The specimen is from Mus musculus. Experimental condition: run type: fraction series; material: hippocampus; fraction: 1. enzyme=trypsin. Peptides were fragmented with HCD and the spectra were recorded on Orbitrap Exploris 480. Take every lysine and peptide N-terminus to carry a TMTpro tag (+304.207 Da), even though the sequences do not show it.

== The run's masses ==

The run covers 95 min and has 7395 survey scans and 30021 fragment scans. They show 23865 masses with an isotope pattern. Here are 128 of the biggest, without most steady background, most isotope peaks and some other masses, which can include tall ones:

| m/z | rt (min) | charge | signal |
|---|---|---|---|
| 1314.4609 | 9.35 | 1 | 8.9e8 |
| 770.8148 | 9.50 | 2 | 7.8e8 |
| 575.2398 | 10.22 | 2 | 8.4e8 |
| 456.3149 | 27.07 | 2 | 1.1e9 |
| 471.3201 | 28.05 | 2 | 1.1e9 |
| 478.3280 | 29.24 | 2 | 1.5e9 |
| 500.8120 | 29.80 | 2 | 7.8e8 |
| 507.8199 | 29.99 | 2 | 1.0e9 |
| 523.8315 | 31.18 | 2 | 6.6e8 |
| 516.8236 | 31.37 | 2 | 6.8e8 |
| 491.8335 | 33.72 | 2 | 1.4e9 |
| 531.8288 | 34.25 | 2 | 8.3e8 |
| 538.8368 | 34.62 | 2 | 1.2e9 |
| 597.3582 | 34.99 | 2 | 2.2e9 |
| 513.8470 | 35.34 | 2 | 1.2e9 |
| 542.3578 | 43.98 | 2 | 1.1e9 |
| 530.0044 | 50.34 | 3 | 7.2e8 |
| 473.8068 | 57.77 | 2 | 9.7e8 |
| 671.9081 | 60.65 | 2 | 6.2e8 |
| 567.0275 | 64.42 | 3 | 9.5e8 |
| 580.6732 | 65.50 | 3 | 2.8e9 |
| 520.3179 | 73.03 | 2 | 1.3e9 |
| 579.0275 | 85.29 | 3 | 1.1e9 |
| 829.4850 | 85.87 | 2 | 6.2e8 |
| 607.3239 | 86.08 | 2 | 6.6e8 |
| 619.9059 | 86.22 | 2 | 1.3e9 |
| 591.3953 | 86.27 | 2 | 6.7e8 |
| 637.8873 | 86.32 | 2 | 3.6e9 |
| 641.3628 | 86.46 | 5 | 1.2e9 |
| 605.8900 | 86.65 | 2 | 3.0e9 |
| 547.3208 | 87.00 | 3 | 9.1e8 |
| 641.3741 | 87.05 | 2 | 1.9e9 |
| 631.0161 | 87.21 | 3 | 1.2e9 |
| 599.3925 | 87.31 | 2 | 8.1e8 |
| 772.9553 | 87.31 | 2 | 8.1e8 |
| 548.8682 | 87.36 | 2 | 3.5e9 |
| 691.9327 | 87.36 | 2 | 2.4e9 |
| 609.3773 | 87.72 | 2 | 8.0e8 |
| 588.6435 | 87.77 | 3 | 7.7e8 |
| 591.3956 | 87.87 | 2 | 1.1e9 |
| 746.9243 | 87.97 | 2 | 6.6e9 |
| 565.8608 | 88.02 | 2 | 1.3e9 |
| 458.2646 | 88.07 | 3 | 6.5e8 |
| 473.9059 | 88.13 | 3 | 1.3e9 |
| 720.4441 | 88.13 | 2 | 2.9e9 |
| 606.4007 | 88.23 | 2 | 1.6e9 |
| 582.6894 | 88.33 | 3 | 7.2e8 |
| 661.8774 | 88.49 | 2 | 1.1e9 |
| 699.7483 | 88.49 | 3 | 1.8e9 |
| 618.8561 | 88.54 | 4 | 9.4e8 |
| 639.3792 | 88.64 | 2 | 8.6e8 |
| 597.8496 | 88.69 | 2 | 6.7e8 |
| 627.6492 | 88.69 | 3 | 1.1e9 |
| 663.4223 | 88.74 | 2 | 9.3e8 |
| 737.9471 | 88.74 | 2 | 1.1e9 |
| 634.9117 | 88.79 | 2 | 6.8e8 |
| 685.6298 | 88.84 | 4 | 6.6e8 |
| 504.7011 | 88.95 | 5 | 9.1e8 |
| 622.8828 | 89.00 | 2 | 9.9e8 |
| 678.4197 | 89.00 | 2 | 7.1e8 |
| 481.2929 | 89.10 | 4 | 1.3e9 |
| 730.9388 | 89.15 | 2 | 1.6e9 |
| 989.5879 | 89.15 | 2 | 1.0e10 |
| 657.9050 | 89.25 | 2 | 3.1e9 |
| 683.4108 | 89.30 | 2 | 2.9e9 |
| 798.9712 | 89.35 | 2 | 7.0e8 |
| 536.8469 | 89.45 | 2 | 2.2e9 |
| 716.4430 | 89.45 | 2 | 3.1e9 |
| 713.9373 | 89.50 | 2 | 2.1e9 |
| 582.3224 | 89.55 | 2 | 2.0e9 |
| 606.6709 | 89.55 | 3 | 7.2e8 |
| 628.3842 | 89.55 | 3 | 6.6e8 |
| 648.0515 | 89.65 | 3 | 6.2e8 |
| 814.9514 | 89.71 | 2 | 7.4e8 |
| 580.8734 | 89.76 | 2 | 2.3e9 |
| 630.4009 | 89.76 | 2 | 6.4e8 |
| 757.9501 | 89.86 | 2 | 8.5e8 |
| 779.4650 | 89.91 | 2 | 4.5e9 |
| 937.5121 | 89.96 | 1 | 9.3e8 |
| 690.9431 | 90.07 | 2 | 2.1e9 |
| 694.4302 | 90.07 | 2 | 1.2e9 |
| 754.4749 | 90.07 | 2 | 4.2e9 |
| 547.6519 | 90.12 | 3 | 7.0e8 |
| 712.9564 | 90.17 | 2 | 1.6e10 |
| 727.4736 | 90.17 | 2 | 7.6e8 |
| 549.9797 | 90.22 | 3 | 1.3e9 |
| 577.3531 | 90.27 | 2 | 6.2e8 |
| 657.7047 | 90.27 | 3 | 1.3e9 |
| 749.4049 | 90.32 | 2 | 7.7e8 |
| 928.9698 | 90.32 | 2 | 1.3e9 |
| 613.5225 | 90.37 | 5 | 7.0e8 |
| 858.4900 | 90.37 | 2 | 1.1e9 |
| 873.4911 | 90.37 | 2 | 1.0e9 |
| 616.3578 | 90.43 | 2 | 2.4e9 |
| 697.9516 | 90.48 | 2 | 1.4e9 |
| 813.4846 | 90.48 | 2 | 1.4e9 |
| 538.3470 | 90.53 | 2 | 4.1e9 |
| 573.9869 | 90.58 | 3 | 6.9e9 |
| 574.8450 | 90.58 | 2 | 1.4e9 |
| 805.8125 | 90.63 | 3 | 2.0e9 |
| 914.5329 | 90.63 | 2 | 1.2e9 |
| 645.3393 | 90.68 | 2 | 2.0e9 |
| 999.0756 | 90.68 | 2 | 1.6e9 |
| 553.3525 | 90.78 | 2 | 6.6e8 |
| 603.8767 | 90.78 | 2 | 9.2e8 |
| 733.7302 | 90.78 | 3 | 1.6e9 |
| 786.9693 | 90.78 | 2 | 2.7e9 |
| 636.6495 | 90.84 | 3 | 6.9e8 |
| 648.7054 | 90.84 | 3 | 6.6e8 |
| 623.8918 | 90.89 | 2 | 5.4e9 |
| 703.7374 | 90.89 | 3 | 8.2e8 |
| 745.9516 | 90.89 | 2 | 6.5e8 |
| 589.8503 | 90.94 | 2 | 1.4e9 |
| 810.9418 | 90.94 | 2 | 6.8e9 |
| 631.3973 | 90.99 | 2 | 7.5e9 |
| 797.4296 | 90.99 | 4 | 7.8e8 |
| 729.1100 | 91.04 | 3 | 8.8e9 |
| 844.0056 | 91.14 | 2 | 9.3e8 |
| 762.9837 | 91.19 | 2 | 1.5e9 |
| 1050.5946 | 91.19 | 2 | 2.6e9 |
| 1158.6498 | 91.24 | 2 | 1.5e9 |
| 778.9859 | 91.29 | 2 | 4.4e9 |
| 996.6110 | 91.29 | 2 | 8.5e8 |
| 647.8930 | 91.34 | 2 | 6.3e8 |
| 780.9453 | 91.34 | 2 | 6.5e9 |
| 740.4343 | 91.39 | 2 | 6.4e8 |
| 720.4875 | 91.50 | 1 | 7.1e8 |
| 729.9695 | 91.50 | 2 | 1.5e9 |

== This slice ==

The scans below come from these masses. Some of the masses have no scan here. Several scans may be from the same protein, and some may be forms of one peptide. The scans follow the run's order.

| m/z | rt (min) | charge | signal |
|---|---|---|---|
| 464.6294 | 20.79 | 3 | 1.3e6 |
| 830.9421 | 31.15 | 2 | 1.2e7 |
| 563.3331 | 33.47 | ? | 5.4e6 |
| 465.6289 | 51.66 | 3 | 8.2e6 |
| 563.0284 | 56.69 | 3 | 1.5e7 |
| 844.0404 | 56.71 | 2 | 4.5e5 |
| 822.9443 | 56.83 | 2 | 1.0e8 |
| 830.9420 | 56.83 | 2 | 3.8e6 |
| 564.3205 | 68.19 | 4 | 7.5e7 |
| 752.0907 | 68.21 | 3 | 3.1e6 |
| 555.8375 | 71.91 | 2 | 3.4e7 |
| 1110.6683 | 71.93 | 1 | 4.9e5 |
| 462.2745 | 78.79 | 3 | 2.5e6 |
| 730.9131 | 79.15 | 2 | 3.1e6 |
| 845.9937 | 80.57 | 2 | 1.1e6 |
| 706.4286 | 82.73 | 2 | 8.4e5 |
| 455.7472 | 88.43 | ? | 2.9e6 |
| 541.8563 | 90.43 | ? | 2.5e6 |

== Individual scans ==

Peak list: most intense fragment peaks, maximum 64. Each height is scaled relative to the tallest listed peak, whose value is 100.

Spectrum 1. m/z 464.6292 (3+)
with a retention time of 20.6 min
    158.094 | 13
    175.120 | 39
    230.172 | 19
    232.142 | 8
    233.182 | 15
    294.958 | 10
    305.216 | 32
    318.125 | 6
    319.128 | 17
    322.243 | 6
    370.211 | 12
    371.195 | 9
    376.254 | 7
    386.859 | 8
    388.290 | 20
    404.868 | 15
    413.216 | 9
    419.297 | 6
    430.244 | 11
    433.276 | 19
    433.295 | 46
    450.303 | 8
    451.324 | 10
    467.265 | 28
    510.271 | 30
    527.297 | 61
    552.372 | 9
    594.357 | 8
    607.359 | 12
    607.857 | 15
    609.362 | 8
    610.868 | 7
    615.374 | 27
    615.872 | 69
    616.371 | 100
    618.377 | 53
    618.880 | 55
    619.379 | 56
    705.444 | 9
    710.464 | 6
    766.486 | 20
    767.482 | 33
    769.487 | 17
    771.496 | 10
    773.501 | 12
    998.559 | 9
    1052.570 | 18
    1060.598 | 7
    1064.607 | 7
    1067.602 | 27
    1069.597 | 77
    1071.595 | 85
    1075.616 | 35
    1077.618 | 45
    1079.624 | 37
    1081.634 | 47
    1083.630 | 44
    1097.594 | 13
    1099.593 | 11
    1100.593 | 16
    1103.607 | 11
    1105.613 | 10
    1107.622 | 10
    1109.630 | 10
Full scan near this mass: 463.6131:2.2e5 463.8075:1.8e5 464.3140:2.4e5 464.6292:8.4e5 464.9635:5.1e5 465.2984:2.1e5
Assignments: [(158.094, "y1-NH3"), (175.120, "y1"), (232.142, "y2"), (305.216, "whole tag"), (413.216, "y4-NH3"), (430.244, "y4"), (433.276, "b1"), (433.295, "b2²⁺"), (510.271, "y5-NH3"), (527.297, "y5")]
Best candidate: QKPPTGR
Estimated confidence: 98%

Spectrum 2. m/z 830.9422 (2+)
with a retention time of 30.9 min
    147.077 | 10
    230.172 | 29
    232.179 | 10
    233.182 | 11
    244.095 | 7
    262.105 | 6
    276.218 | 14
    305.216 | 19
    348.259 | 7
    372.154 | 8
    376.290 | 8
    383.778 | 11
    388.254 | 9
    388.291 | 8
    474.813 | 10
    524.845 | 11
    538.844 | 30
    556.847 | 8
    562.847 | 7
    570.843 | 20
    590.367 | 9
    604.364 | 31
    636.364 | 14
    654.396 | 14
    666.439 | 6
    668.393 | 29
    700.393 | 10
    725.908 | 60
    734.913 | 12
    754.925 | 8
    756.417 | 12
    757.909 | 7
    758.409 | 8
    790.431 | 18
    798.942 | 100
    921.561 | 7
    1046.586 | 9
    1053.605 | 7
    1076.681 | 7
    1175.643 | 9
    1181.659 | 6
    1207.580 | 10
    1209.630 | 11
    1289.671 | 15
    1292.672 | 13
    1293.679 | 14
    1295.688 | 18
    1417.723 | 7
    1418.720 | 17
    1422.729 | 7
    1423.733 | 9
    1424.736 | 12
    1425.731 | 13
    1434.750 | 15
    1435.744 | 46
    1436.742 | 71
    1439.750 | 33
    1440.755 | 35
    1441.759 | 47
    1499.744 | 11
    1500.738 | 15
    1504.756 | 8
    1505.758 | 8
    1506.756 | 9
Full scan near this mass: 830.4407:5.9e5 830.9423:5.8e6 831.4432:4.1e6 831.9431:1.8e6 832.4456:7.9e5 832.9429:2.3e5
Assignments: [(147.077, "y1"), (244.095, "y2-H2O"), (262.105, "y2"), (305.216, "whole tag"), (372.154, "y3-H2O"), (570.843, "b4²⁺"), (636.364, "b5²⁺"), (700.393, "b6²⁺"), (757.909, "b7²⁺"), (758.409, "b7²⁺+i"), (798.942, "precursor-CH4SO²⁺"), (1076.681, "b4-CH4SO"), (1209.630, "y7")]
Best candidate: M[Oxidation]KQQMQDQ
Estimated confidence: 85%

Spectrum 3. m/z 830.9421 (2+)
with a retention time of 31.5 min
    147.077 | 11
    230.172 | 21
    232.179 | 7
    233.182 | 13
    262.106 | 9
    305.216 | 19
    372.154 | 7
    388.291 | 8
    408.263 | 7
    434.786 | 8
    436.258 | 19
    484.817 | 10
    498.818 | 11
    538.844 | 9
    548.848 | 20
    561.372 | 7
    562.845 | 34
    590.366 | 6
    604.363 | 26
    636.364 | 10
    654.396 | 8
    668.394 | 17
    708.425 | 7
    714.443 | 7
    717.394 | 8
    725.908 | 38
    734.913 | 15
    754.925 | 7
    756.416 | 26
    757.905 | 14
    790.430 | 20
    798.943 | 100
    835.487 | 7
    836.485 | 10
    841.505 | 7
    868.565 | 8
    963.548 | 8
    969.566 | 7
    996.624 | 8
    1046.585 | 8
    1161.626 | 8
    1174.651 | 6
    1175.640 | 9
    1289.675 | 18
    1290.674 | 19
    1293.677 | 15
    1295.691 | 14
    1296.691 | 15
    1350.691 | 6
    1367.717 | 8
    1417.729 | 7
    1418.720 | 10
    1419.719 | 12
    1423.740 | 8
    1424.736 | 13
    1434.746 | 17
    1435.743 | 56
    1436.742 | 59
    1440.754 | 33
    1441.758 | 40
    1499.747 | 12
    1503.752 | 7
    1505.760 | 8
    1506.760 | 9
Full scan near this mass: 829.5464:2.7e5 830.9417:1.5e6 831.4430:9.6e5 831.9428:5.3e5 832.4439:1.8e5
Same precursor as scan 2. A modification may sit on another residue here, which would move the fragments between the two sites. The peaks in common include scan 2's b5²⁺, b7²⁺, y1 and y2.
Assignments: [(147.077, "y1"), (262.106, "y2"), (305.216, "whole tag"), (372.154, "y3-H2O"), (408.263, "a1"), (436.258, "b1"), (562.845, "b4²⁺"), (636.364, "b5²⁺"), (757.905, "b7²⁺"), (798.943, "precursor-CH4SO²⁺"), (868.565, "b2"), (996.624, "b3"), (1161.626, "y7-CH4SO")]
Best candidate: MKQQM[Oxidation]QDQ
Estimated confidence: 90%

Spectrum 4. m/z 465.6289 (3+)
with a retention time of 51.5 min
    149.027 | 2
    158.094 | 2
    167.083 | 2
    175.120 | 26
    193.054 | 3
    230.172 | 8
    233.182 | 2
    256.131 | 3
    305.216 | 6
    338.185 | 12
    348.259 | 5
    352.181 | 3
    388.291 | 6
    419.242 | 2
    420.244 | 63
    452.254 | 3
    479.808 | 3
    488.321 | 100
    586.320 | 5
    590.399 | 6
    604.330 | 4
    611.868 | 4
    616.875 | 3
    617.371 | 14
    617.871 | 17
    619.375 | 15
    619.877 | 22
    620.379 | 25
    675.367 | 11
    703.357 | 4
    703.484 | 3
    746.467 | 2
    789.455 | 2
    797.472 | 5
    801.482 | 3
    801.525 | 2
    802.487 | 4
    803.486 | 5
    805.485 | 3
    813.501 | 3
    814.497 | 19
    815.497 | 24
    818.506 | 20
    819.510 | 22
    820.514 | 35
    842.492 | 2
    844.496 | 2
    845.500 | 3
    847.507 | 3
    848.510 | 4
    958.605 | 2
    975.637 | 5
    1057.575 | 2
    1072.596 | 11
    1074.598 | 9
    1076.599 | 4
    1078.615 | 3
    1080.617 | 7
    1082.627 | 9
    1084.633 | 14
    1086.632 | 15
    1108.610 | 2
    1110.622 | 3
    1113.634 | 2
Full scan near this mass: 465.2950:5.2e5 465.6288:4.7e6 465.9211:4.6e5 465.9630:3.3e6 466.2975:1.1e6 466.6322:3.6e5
Assignments: [(158.094, "y1-NH3"), (175.120, "y1"), (256.131, "internal PSA"), (305.216, "whole tag"), (420.244, "b1"), (479.808, "y6-NH3²⁺"), (488.321, "y6²⁺"), (586.320, "b3-H2O"), (590.399, "y2-NH3"), (604.330, "b3"), (675.367, "b4"), (703.484, "y3-NH3"), (801.525, "internal PSALK"), (958.605, "y6-NH3"), (975.637, "y6")]
Best candidate: DPSALKR
Estimated confidence: 95%

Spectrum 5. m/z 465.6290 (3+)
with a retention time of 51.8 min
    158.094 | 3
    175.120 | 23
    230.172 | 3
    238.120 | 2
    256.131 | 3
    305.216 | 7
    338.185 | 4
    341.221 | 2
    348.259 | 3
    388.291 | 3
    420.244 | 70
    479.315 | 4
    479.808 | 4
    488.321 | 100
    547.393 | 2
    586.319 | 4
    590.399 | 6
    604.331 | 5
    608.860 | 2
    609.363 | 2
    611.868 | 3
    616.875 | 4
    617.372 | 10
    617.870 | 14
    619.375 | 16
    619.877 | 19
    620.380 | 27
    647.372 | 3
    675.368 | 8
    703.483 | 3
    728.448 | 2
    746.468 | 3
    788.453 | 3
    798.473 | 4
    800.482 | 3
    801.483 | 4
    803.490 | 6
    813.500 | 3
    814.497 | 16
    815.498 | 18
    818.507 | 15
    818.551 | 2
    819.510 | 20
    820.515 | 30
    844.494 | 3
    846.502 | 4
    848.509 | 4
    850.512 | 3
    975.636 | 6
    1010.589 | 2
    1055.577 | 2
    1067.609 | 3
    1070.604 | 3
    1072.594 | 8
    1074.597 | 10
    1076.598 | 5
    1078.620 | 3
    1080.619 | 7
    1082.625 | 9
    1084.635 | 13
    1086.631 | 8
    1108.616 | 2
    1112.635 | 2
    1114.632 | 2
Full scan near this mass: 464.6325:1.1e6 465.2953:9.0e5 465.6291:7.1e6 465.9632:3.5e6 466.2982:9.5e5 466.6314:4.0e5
The same precursor as scan 4 and at about the same time. Shared peaks include scan 4's b1, b3, b4, y1, y6 and y6²⁺.
Assignments: [(158.094, "y1-NH3"), (175.120, "y1"), (238.120, "internal PSA-H2O"), (256.131, "internal PSA"), (305.216, "whole tag"), (420.244, "b1"), (479.315, "y6-H2O²⁺"), (479.808, "y6-NH3²⁺"), (488.321, "y6²⁺"), (586.319, "b3-H2O"), (590.399, "y2-NH3"), (604.331, "b3"), (647.372, "a4"), (675.368, "b4"), (703.483, "y3-NH3"), (788.453, "b5"), (975.636, "y6")]
Best candidate: DPSALKR
Estimated confidence: 99%

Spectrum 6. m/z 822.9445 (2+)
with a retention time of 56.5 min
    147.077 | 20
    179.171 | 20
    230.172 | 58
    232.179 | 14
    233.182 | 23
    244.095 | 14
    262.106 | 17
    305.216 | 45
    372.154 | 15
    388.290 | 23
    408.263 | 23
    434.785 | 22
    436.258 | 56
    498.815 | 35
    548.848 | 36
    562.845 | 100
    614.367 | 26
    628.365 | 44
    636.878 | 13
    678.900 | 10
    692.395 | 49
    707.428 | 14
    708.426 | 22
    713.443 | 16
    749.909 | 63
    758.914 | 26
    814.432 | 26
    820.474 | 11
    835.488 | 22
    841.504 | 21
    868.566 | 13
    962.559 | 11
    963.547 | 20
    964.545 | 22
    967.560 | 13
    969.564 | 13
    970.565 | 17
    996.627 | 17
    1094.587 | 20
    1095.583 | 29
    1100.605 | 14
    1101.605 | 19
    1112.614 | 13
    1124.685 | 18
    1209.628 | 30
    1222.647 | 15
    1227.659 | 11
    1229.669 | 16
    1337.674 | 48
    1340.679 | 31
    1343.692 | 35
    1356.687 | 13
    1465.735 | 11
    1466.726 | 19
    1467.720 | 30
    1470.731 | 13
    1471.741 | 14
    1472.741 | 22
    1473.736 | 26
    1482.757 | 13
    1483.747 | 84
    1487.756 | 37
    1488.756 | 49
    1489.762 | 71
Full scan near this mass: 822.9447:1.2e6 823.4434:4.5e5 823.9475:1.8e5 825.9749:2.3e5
Compared with scan 3, the neutral mass is about 16.00 Da lighter. Shared peaks include scan 3's b1, b2, b3, b4²⁺, y1 and y2. Shifted by that mass, divided by the ion's charge: scan 3's b5²⁺ to 628.365, b7²⁺ to 749.909.
Assignments: [(147.077, "y1"), (244.095, "y2-H2O"), (262.106, "y2"), (305.216, "whole tag"), (372.154, "y3-H2O"), (408.263, "a1"), (436.258, "b1"), (562.845, "b4²⁺"), (628.365, "b5²⁺"), (692.395, "b6²⁺"), (749.909, "b7²⁺"), (814.432, "precursor-NH3²⁺"), (820.474, "internal KQQM"), (868.566, "b2"), (996.627, "b3"), (1124.685, "b4"), (1209.628, "y7")]
Best candidate: MKQQMQDQ
Estimated confidence: 99%

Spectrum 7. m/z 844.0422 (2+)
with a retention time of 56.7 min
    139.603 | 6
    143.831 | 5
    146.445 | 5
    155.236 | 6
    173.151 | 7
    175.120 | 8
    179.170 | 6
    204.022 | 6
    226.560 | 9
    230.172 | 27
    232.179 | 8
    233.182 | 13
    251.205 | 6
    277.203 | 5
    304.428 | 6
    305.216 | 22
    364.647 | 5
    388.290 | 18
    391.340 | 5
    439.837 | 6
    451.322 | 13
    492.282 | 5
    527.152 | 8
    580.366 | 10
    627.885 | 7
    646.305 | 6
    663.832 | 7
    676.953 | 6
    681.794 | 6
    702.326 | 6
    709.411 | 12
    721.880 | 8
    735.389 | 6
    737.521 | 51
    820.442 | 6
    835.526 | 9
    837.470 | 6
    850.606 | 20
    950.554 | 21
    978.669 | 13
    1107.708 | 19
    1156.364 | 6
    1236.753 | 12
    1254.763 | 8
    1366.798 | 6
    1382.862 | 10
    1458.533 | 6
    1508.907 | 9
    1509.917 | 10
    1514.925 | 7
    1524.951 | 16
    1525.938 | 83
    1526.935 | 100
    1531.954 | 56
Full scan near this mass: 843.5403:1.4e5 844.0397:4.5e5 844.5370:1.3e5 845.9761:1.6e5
Assignments: [(305.216, "whole tag"), (451.322, "y1"), (580.366, "y2"), (709.411, "y3"), (737.521, "b1"), (820.442, "y5-NH3"), (835.526, "precursor-NH3²⁺"), (837.470, "y5"), (850.606, "b2"), (950.554, "y6"), (978.669, "b4"), (1107.708, "b5"), (1236.753, "b6")]
Best candidate: KIGAEEK
Estimated confidence: 95%

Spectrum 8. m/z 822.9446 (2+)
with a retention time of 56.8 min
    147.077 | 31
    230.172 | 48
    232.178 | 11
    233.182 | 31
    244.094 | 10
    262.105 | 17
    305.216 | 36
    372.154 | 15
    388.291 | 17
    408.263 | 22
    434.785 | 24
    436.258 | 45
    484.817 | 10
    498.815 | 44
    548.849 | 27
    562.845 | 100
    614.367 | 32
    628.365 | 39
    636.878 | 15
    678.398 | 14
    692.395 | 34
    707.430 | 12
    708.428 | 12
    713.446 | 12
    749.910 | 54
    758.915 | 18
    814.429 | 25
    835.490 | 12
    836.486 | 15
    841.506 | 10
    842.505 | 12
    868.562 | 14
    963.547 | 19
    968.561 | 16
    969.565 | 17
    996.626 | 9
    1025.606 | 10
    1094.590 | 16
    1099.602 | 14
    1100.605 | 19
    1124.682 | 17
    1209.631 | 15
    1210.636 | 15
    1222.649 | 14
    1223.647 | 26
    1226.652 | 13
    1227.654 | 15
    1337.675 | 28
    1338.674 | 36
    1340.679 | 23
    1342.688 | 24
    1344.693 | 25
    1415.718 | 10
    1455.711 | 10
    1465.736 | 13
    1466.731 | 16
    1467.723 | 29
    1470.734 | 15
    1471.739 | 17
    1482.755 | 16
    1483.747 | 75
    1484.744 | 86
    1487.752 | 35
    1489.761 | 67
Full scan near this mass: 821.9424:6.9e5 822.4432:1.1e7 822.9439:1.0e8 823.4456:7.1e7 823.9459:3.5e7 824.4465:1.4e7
Same precursor as scan 6 and at about the same time. Shared peaks include that scan's b4, b4²⁺, b5²⁺, b6²⁺, b7²⁺, y1, y2 and y7.
Assignments: [(147.077, "y1"), (244.094, "y2-H2O"), (262.105, "y2"), (305.216, "whole tag"), (372.154, "y3-H2O"), (408.263, "a1"), (436.258, "b1"), (562.845, "b4²⁺"), (628.365, "b5²⁺"), (692.395, "b6²⁺"), (749.910, "b7²⁺"), (814.429, "precursor-NH3²⁺"), (868.562, "b2"), (996.626, "b3"), (1124.682, "b4"), (1209.631, "y7"), (1210.636, "y7+i")]
Best candidate: MKQQMQDQ
Estimated confidence: 99%

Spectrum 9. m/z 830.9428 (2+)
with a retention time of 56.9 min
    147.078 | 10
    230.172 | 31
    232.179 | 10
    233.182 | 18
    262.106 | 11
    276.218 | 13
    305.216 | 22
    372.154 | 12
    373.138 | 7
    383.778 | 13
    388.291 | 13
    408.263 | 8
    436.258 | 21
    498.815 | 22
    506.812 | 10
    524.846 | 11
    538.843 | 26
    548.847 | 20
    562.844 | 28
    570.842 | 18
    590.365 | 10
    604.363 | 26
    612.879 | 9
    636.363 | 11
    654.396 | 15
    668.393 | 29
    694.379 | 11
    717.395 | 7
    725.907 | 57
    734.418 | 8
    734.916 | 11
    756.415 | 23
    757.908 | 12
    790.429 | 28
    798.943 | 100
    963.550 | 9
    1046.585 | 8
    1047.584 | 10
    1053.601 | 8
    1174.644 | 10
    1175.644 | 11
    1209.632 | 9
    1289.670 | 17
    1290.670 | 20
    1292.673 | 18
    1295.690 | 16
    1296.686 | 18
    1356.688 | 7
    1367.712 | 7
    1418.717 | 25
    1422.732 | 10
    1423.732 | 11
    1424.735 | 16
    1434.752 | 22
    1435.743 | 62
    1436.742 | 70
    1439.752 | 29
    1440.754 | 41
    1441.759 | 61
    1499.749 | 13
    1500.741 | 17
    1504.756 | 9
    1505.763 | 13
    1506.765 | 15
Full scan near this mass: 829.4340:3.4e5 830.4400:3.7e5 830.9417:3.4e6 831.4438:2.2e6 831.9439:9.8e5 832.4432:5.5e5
Same precursor as scan 2, but 26 min later. A modification may sit on another residue here, which would move the fragments between the two sites. Shared peaks include that scan's b5²⁺, b7²⁺, y1 and y2.
Assignments: [(147.078, "y1"), (262.106, "y2"), (305.216, "whole tag"), (372.154, "y3-H2O"), (373.138, "y3-NH3"), (408.263, "a1"), (436.258, "b1"), (562.844, "b4²⁺"), (636.363, "b5²⁺"), (757.908, "b7²⁺"), (798.943, "precursor-CH4SO²⁺")]
Best candidate: MKQQM[Oxidation]QDQ
Estimated confidence: 60%
Alternatives: M[Oxidation]KQQMQDQ (confidence 30%)

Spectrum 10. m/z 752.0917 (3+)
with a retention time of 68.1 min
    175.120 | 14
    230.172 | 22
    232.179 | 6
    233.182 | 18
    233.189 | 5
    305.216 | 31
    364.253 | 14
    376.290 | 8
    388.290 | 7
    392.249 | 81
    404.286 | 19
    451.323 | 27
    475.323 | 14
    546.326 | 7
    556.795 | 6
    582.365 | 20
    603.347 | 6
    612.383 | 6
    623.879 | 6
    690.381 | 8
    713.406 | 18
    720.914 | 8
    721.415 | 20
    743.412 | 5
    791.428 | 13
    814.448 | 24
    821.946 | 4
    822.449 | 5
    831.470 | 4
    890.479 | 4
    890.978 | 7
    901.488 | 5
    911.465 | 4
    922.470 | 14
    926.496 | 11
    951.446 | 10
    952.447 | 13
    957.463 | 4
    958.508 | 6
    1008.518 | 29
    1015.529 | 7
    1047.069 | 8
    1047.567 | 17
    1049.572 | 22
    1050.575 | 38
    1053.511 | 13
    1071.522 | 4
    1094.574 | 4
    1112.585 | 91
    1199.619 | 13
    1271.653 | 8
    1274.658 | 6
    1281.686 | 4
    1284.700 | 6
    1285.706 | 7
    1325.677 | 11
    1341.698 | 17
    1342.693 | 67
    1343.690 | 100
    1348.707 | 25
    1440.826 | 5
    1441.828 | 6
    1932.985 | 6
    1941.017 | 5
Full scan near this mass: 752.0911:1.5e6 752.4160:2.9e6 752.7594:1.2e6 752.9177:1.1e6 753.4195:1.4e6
Assignments: [(175.120, "y1"), (305.216, "whole tag"), (376.290, "a1"), (404.286, "b1"), (475.323, "b2"), (612.383, "b3"), (623.879, "b6²⁺"), (720.914, "y11²⁺"), (814.448, "b5"), (821.946, "y13²⁺"), (822.449, "y13²⁺+i"), (890.479, "y14²⁺"), (890.978, "y14²⁺+i"), (911.465, "y9"), (1008.518, "y10"), (1440.826, "y11"), (1441.828, "y11+i")]
Best candidate: VAHSDKPGSTSAVSFR
Estimated confidence: 90%
Probably co-isolated: SPGGSTMMK [z=2] - y1 451.323, b3 546.326, y2 582.365, b4 603.347, b5 690.381, y3 713.406, b6 791.428, y5 901.488, b7 922.470, y6 958.508, y7 1015.529, b8 1053.511, y8 1112.585

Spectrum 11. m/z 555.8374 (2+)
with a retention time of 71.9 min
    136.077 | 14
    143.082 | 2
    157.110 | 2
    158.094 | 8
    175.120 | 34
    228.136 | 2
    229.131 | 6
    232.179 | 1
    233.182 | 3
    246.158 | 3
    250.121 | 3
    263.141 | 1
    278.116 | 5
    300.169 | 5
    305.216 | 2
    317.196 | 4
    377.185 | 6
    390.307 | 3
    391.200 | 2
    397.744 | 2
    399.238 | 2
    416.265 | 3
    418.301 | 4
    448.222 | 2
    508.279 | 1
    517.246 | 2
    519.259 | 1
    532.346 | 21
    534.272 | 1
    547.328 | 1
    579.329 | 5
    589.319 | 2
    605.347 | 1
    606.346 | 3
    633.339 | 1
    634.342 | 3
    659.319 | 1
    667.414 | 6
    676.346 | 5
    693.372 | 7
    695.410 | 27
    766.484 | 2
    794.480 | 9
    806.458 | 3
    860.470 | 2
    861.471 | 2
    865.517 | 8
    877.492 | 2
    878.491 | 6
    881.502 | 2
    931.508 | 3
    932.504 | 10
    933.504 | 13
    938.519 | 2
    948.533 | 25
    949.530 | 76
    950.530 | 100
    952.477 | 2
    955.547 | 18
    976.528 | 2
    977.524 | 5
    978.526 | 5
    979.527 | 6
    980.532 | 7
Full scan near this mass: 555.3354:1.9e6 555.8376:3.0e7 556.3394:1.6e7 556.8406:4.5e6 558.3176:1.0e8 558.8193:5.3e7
Assignments: [(136.077, "Imm-Y"), (157.110, "y1-H2O"), (158.094, "y1-NH3"), (175.120, "y1"), (229.131, "y2-NH3"), (246.158, "y2"), (300.169, "y3-NH3"), (305.216, "whole tag"), (317.196, "y3"), (377.185, "internal NYV"), (390.307, "a1"), (399.238, "y4-NH3"), (416.265, "y4"), (418.301, "b1"), (448.222, "internal NYVA"), (532.346, "b2"), (547.328, "precursor-NH3²⁺"), (579.329, "y5"), (667.414, "a3"), (676.346, "y6-NH3"), (693.372, "y6"), (695.410, "b3"), (766.484, "a4"), (794.480, "b4"), (865.517, "b5")]
Best candidate: LNYVAAR
Estimated confidence: 99%

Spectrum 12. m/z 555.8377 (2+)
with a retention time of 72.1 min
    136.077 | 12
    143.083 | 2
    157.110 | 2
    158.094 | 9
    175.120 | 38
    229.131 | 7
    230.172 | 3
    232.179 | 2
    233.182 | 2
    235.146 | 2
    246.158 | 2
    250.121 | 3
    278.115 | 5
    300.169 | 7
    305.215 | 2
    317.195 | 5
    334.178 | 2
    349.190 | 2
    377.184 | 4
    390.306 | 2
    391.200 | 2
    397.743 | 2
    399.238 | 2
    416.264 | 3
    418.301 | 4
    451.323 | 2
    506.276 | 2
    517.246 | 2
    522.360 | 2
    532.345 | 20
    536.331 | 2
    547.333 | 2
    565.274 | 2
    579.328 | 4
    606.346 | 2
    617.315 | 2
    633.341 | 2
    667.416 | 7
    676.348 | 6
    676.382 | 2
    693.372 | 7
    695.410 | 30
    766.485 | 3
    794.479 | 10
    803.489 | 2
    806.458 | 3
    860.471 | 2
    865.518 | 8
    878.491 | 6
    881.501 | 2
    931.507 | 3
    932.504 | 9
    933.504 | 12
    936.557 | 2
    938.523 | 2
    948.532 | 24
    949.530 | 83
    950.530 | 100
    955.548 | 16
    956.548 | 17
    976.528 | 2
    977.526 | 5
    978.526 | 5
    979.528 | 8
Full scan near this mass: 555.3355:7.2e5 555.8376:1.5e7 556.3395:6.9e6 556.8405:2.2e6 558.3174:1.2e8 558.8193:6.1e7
Same precursor as scan 11 and at about the same time. The peaks in common include that scan's b4, b5, y1, y2, y3, y4, y5 and y6.
Assignments: [(136.077, "Imm-Y"), (157.110, "y1-H2O"), (158.094, "y1-NH3"), (175.120, "y1"), (229.131, "y2-NH3"), (246.158, "y2"), (300.169, "y3-NH3"), (305.215, "whole tag"), (317.195, "y3"), (334.178, "internal YVA"), (377.184, "internal NYV"), (390.306, "a1"), (399.238, "y4-NH3"), (416.264, "y4"), (418.301, "b1"), (532.345, "b2"), (579.328, "y5"), (667.416, "a3"), (676.348, "y6-NH3"), (693.372, "y6"), (695.410, "b3"), (766.485, "a4"), (794.479, "b4"), (865.518, "b5"), (936.557, "b6")]
Best candidate: LNYVAAR
Estimated confidence: 99%

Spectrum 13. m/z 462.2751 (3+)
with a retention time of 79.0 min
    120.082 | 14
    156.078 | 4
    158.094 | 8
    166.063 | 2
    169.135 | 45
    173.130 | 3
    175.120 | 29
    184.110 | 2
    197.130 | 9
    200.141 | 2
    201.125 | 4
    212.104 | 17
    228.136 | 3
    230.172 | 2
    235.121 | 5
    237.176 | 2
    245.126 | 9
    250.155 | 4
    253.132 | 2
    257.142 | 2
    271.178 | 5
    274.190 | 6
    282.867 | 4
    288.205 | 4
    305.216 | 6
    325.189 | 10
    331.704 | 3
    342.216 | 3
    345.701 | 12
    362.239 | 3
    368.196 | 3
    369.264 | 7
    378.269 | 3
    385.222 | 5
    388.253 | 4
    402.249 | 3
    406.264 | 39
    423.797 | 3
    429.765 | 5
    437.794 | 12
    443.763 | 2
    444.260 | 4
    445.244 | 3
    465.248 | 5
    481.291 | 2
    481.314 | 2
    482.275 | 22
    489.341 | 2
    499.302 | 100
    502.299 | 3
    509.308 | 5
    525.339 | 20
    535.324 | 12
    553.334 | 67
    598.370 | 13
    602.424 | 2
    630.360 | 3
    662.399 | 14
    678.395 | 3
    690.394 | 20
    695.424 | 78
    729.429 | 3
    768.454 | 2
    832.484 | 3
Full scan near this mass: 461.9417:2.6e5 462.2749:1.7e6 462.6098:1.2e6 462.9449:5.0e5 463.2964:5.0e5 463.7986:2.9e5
Assignments: [(120.082, "Imm-F"), (158.094, "y1-NH3"), (169.135, "internal PV-CO"), (175.120, "y1"), (184.110, "internal PN-CO"), (197.130, "internal PV"), (200.141, "internal NL-CO"), (212.104, "internal PN"), (228.136, "internal NL"), (235.121, "internal HP"), (250.155, "y4²⁺"), (271.178, "y2-NH3"), (288.205, "y2"), (305.216, "whole tag"), (325.189, "internal PNL"), (345.701, "b3²⁺"), (378.269, "a1"), (385.222, "y3-NH3"), (402.249, "y3"), (406.264, "b1"), (443.763, "b5²⁺"), (481.291, "y4-H2O"), (482.275, "y4-NH3"), (499.302, "y4"), (525.339, "a2"), (535.324, "b2-H2O"), (553.334, "b2"), (598.370, "y5"), (662.399, "a3"), (678.395, "y6-NH3"), (690.394, "b3"), (695.424, "y6"), (832.484, "y7")]
Best candidate: TFHPVPNLR
Estimated confidence: 99%

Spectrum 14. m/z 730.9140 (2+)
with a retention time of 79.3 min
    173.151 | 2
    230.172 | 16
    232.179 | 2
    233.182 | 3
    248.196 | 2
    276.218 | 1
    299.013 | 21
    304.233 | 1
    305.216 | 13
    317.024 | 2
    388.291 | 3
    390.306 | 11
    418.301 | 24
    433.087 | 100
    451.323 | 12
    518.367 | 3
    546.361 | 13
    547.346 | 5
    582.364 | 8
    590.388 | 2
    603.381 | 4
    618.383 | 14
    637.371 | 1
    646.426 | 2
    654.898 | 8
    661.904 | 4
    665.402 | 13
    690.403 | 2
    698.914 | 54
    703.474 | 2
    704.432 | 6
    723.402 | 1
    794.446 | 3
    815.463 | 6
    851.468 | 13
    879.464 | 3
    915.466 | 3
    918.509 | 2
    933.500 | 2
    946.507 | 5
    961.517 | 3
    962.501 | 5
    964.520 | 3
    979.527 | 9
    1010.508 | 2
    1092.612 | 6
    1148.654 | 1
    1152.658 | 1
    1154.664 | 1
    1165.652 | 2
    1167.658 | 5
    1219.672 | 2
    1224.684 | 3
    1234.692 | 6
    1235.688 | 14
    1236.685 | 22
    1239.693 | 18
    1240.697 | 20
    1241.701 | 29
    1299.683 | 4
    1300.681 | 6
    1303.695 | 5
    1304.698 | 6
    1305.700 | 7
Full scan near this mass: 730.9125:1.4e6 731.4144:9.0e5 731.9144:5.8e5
Assignments: [(305.216, "whole tag"), (390.306, "a1"), (418.301, "b1"), (451.323, "y1"), (518.367, "a2"), (546.361, "b2"), (582.364, "y2"), (603.381, "b3"), (665.402, "y3-CH4SO"), (698.914, "precursor-CH4SO²⁺"), (794.446, "y4-CH4SO"), (815.463, "b5-CH4SO"), (851.468, "a5"), (879.464, "b5"), (915.466, "y5"), (946.507, "b6-CH4SO"), (979.527, "y6-CH4SO"), (1010.508, "b6")]
Best candidate: LQGEM[Oxidation]MK
Estimated confidence: 90%

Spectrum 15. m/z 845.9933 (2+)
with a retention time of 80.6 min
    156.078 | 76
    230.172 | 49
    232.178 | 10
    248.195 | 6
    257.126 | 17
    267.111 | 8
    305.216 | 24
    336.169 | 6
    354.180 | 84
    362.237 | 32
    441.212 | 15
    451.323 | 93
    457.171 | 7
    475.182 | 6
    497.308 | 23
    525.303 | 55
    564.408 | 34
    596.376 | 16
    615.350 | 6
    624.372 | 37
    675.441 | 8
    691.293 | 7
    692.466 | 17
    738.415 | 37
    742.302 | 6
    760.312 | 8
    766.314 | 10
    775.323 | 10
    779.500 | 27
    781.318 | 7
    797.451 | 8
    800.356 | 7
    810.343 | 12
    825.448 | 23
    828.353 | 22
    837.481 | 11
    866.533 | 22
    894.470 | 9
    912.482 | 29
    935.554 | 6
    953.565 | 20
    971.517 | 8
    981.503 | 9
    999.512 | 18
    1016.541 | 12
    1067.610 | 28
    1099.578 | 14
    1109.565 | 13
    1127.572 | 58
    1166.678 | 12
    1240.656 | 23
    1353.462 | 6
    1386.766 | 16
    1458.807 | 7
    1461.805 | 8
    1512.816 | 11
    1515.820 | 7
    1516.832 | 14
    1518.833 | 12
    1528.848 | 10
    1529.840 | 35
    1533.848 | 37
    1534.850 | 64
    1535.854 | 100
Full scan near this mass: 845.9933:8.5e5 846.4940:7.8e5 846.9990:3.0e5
Assignments: [(305.216, "whole tag"), (362.237, "b1"), (451.323, "y1"), (497.308, "a2"), (525.303, "b2"), (564.408, "y2"), (596.376, "a3"), (624.372, "b3"), (675.441, "y3-NH3"), (692.466, "y3"), (738.415, "b4"), (779.500, "y4"), (797.451, "a5"), (825.448, "b5"), (837.481, "precursor-NH3²⁺"), (866.533, "y5"), (894.470, "b6-H2O"), (912.482, "b6"), (935.554, "y6-H2O"), (953.565, "y6"), (971.517, "a7"), (981.503, "b7-H2O"), (999.512, "b7"), (1067.610, "y7"), (1099.578, "a8"), (1109.565, "b8-H2O"), (1127.572, "b8"), (1166.678, "y8"), (1240.656, "b9")]
Best candidate: GYVNSSSQIK
Estimated confidence: 99%

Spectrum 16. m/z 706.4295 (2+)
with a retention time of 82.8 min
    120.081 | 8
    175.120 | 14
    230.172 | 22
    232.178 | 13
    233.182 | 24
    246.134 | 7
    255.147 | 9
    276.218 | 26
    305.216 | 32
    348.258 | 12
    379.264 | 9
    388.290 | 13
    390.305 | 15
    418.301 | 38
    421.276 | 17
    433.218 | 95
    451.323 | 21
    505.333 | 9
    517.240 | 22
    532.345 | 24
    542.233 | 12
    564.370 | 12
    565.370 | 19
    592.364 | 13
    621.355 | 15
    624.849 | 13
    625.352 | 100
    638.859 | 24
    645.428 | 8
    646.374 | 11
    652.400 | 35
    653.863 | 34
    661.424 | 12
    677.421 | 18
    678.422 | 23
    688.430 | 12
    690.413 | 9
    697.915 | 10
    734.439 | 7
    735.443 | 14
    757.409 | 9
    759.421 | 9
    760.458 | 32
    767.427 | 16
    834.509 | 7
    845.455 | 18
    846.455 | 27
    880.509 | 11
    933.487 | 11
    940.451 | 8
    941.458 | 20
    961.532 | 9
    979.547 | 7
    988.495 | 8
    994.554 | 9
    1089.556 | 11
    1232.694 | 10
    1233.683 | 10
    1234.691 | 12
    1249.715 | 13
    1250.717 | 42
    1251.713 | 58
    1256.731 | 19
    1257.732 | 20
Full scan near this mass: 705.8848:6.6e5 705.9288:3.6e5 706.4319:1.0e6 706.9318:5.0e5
Assignments: [(305.216, "whole tag"), (390.305, "a1"), (418.301, "b1"), (451.323, "y1"), (532.345, "b2"), (565.370, "y2"), (645.428, "b3"), (652.400, "y3"), (697.915, "precursor-NH3²⁺"), (760.458, "b4"), (767.427, "y4"), (880.509, "y5"), (961.532, "b6"), (994.554, "y6")]
Best candidate: LNLDSNK
Estimated confidence: 99%

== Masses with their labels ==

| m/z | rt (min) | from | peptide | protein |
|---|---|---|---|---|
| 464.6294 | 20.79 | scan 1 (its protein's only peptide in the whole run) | QKPPTGR | Arhgap23 (rests on one peptide) |
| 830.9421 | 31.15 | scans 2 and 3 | MKQQM[Oxidation]QDQ | Septin5 |
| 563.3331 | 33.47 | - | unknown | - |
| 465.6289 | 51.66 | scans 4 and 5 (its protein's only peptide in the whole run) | DPSALKR | Eif4g3 (rests on one peptide) |
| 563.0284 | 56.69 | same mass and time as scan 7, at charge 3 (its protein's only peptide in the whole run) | KIGAEEK | Znf112 (rests on one peptide) |
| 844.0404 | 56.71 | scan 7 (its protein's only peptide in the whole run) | KIGAEEK | Znf112 (rests on one peptide) |
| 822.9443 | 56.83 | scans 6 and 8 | MKQQMQDQ | Septin5 |
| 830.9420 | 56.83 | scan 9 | MKQQM[Oxidation]QDQ (site uncertain) | Septin5 |
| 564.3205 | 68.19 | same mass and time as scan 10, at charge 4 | VAHSDKPGSTSAVSFR | Vapa |
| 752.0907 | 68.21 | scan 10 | VAHSDKPGSTSAVSFR | Vapa |
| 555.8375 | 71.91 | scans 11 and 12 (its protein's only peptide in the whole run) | LNYVAAR | Ctnna2 (rests on one peptide) |
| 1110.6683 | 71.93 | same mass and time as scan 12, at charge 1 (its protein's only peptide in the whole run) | LNYVAAR | Ctnna2 (rests on one peptide) |
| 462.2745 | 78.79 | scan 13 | TFHPVPNLR | Lrrtm4 |
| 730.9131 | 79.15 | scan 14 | LQGEM[Oxidation]MK | Vapa |
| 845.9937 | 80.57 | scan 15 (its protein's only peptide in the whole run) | GYVNSSSQIK | Wdr44 (rests on one peptide) |
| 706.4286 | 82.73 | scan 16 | LNLDSNK | Lrrtm4 (or a close relative) |
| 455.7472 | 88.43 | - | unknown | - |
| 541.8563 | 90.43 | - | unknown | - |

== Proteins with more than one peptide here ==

- Scans 10 and 14: 2 peptides of Vesicle-associated membrane protein-associated protein A (Vapa, Q9WV55). These scans cover residues 182-188 and 206-221 of its 249 residues.
- Scans 13 and 16: 2 peptides of Leucine-rich repeat transmembrane neuronal protein 4 (Lrrtm4, Q80XG9). These scans cover residues 128-136 and 282-288 of its 590 residues. 1 of the peptides could also come from a close relative.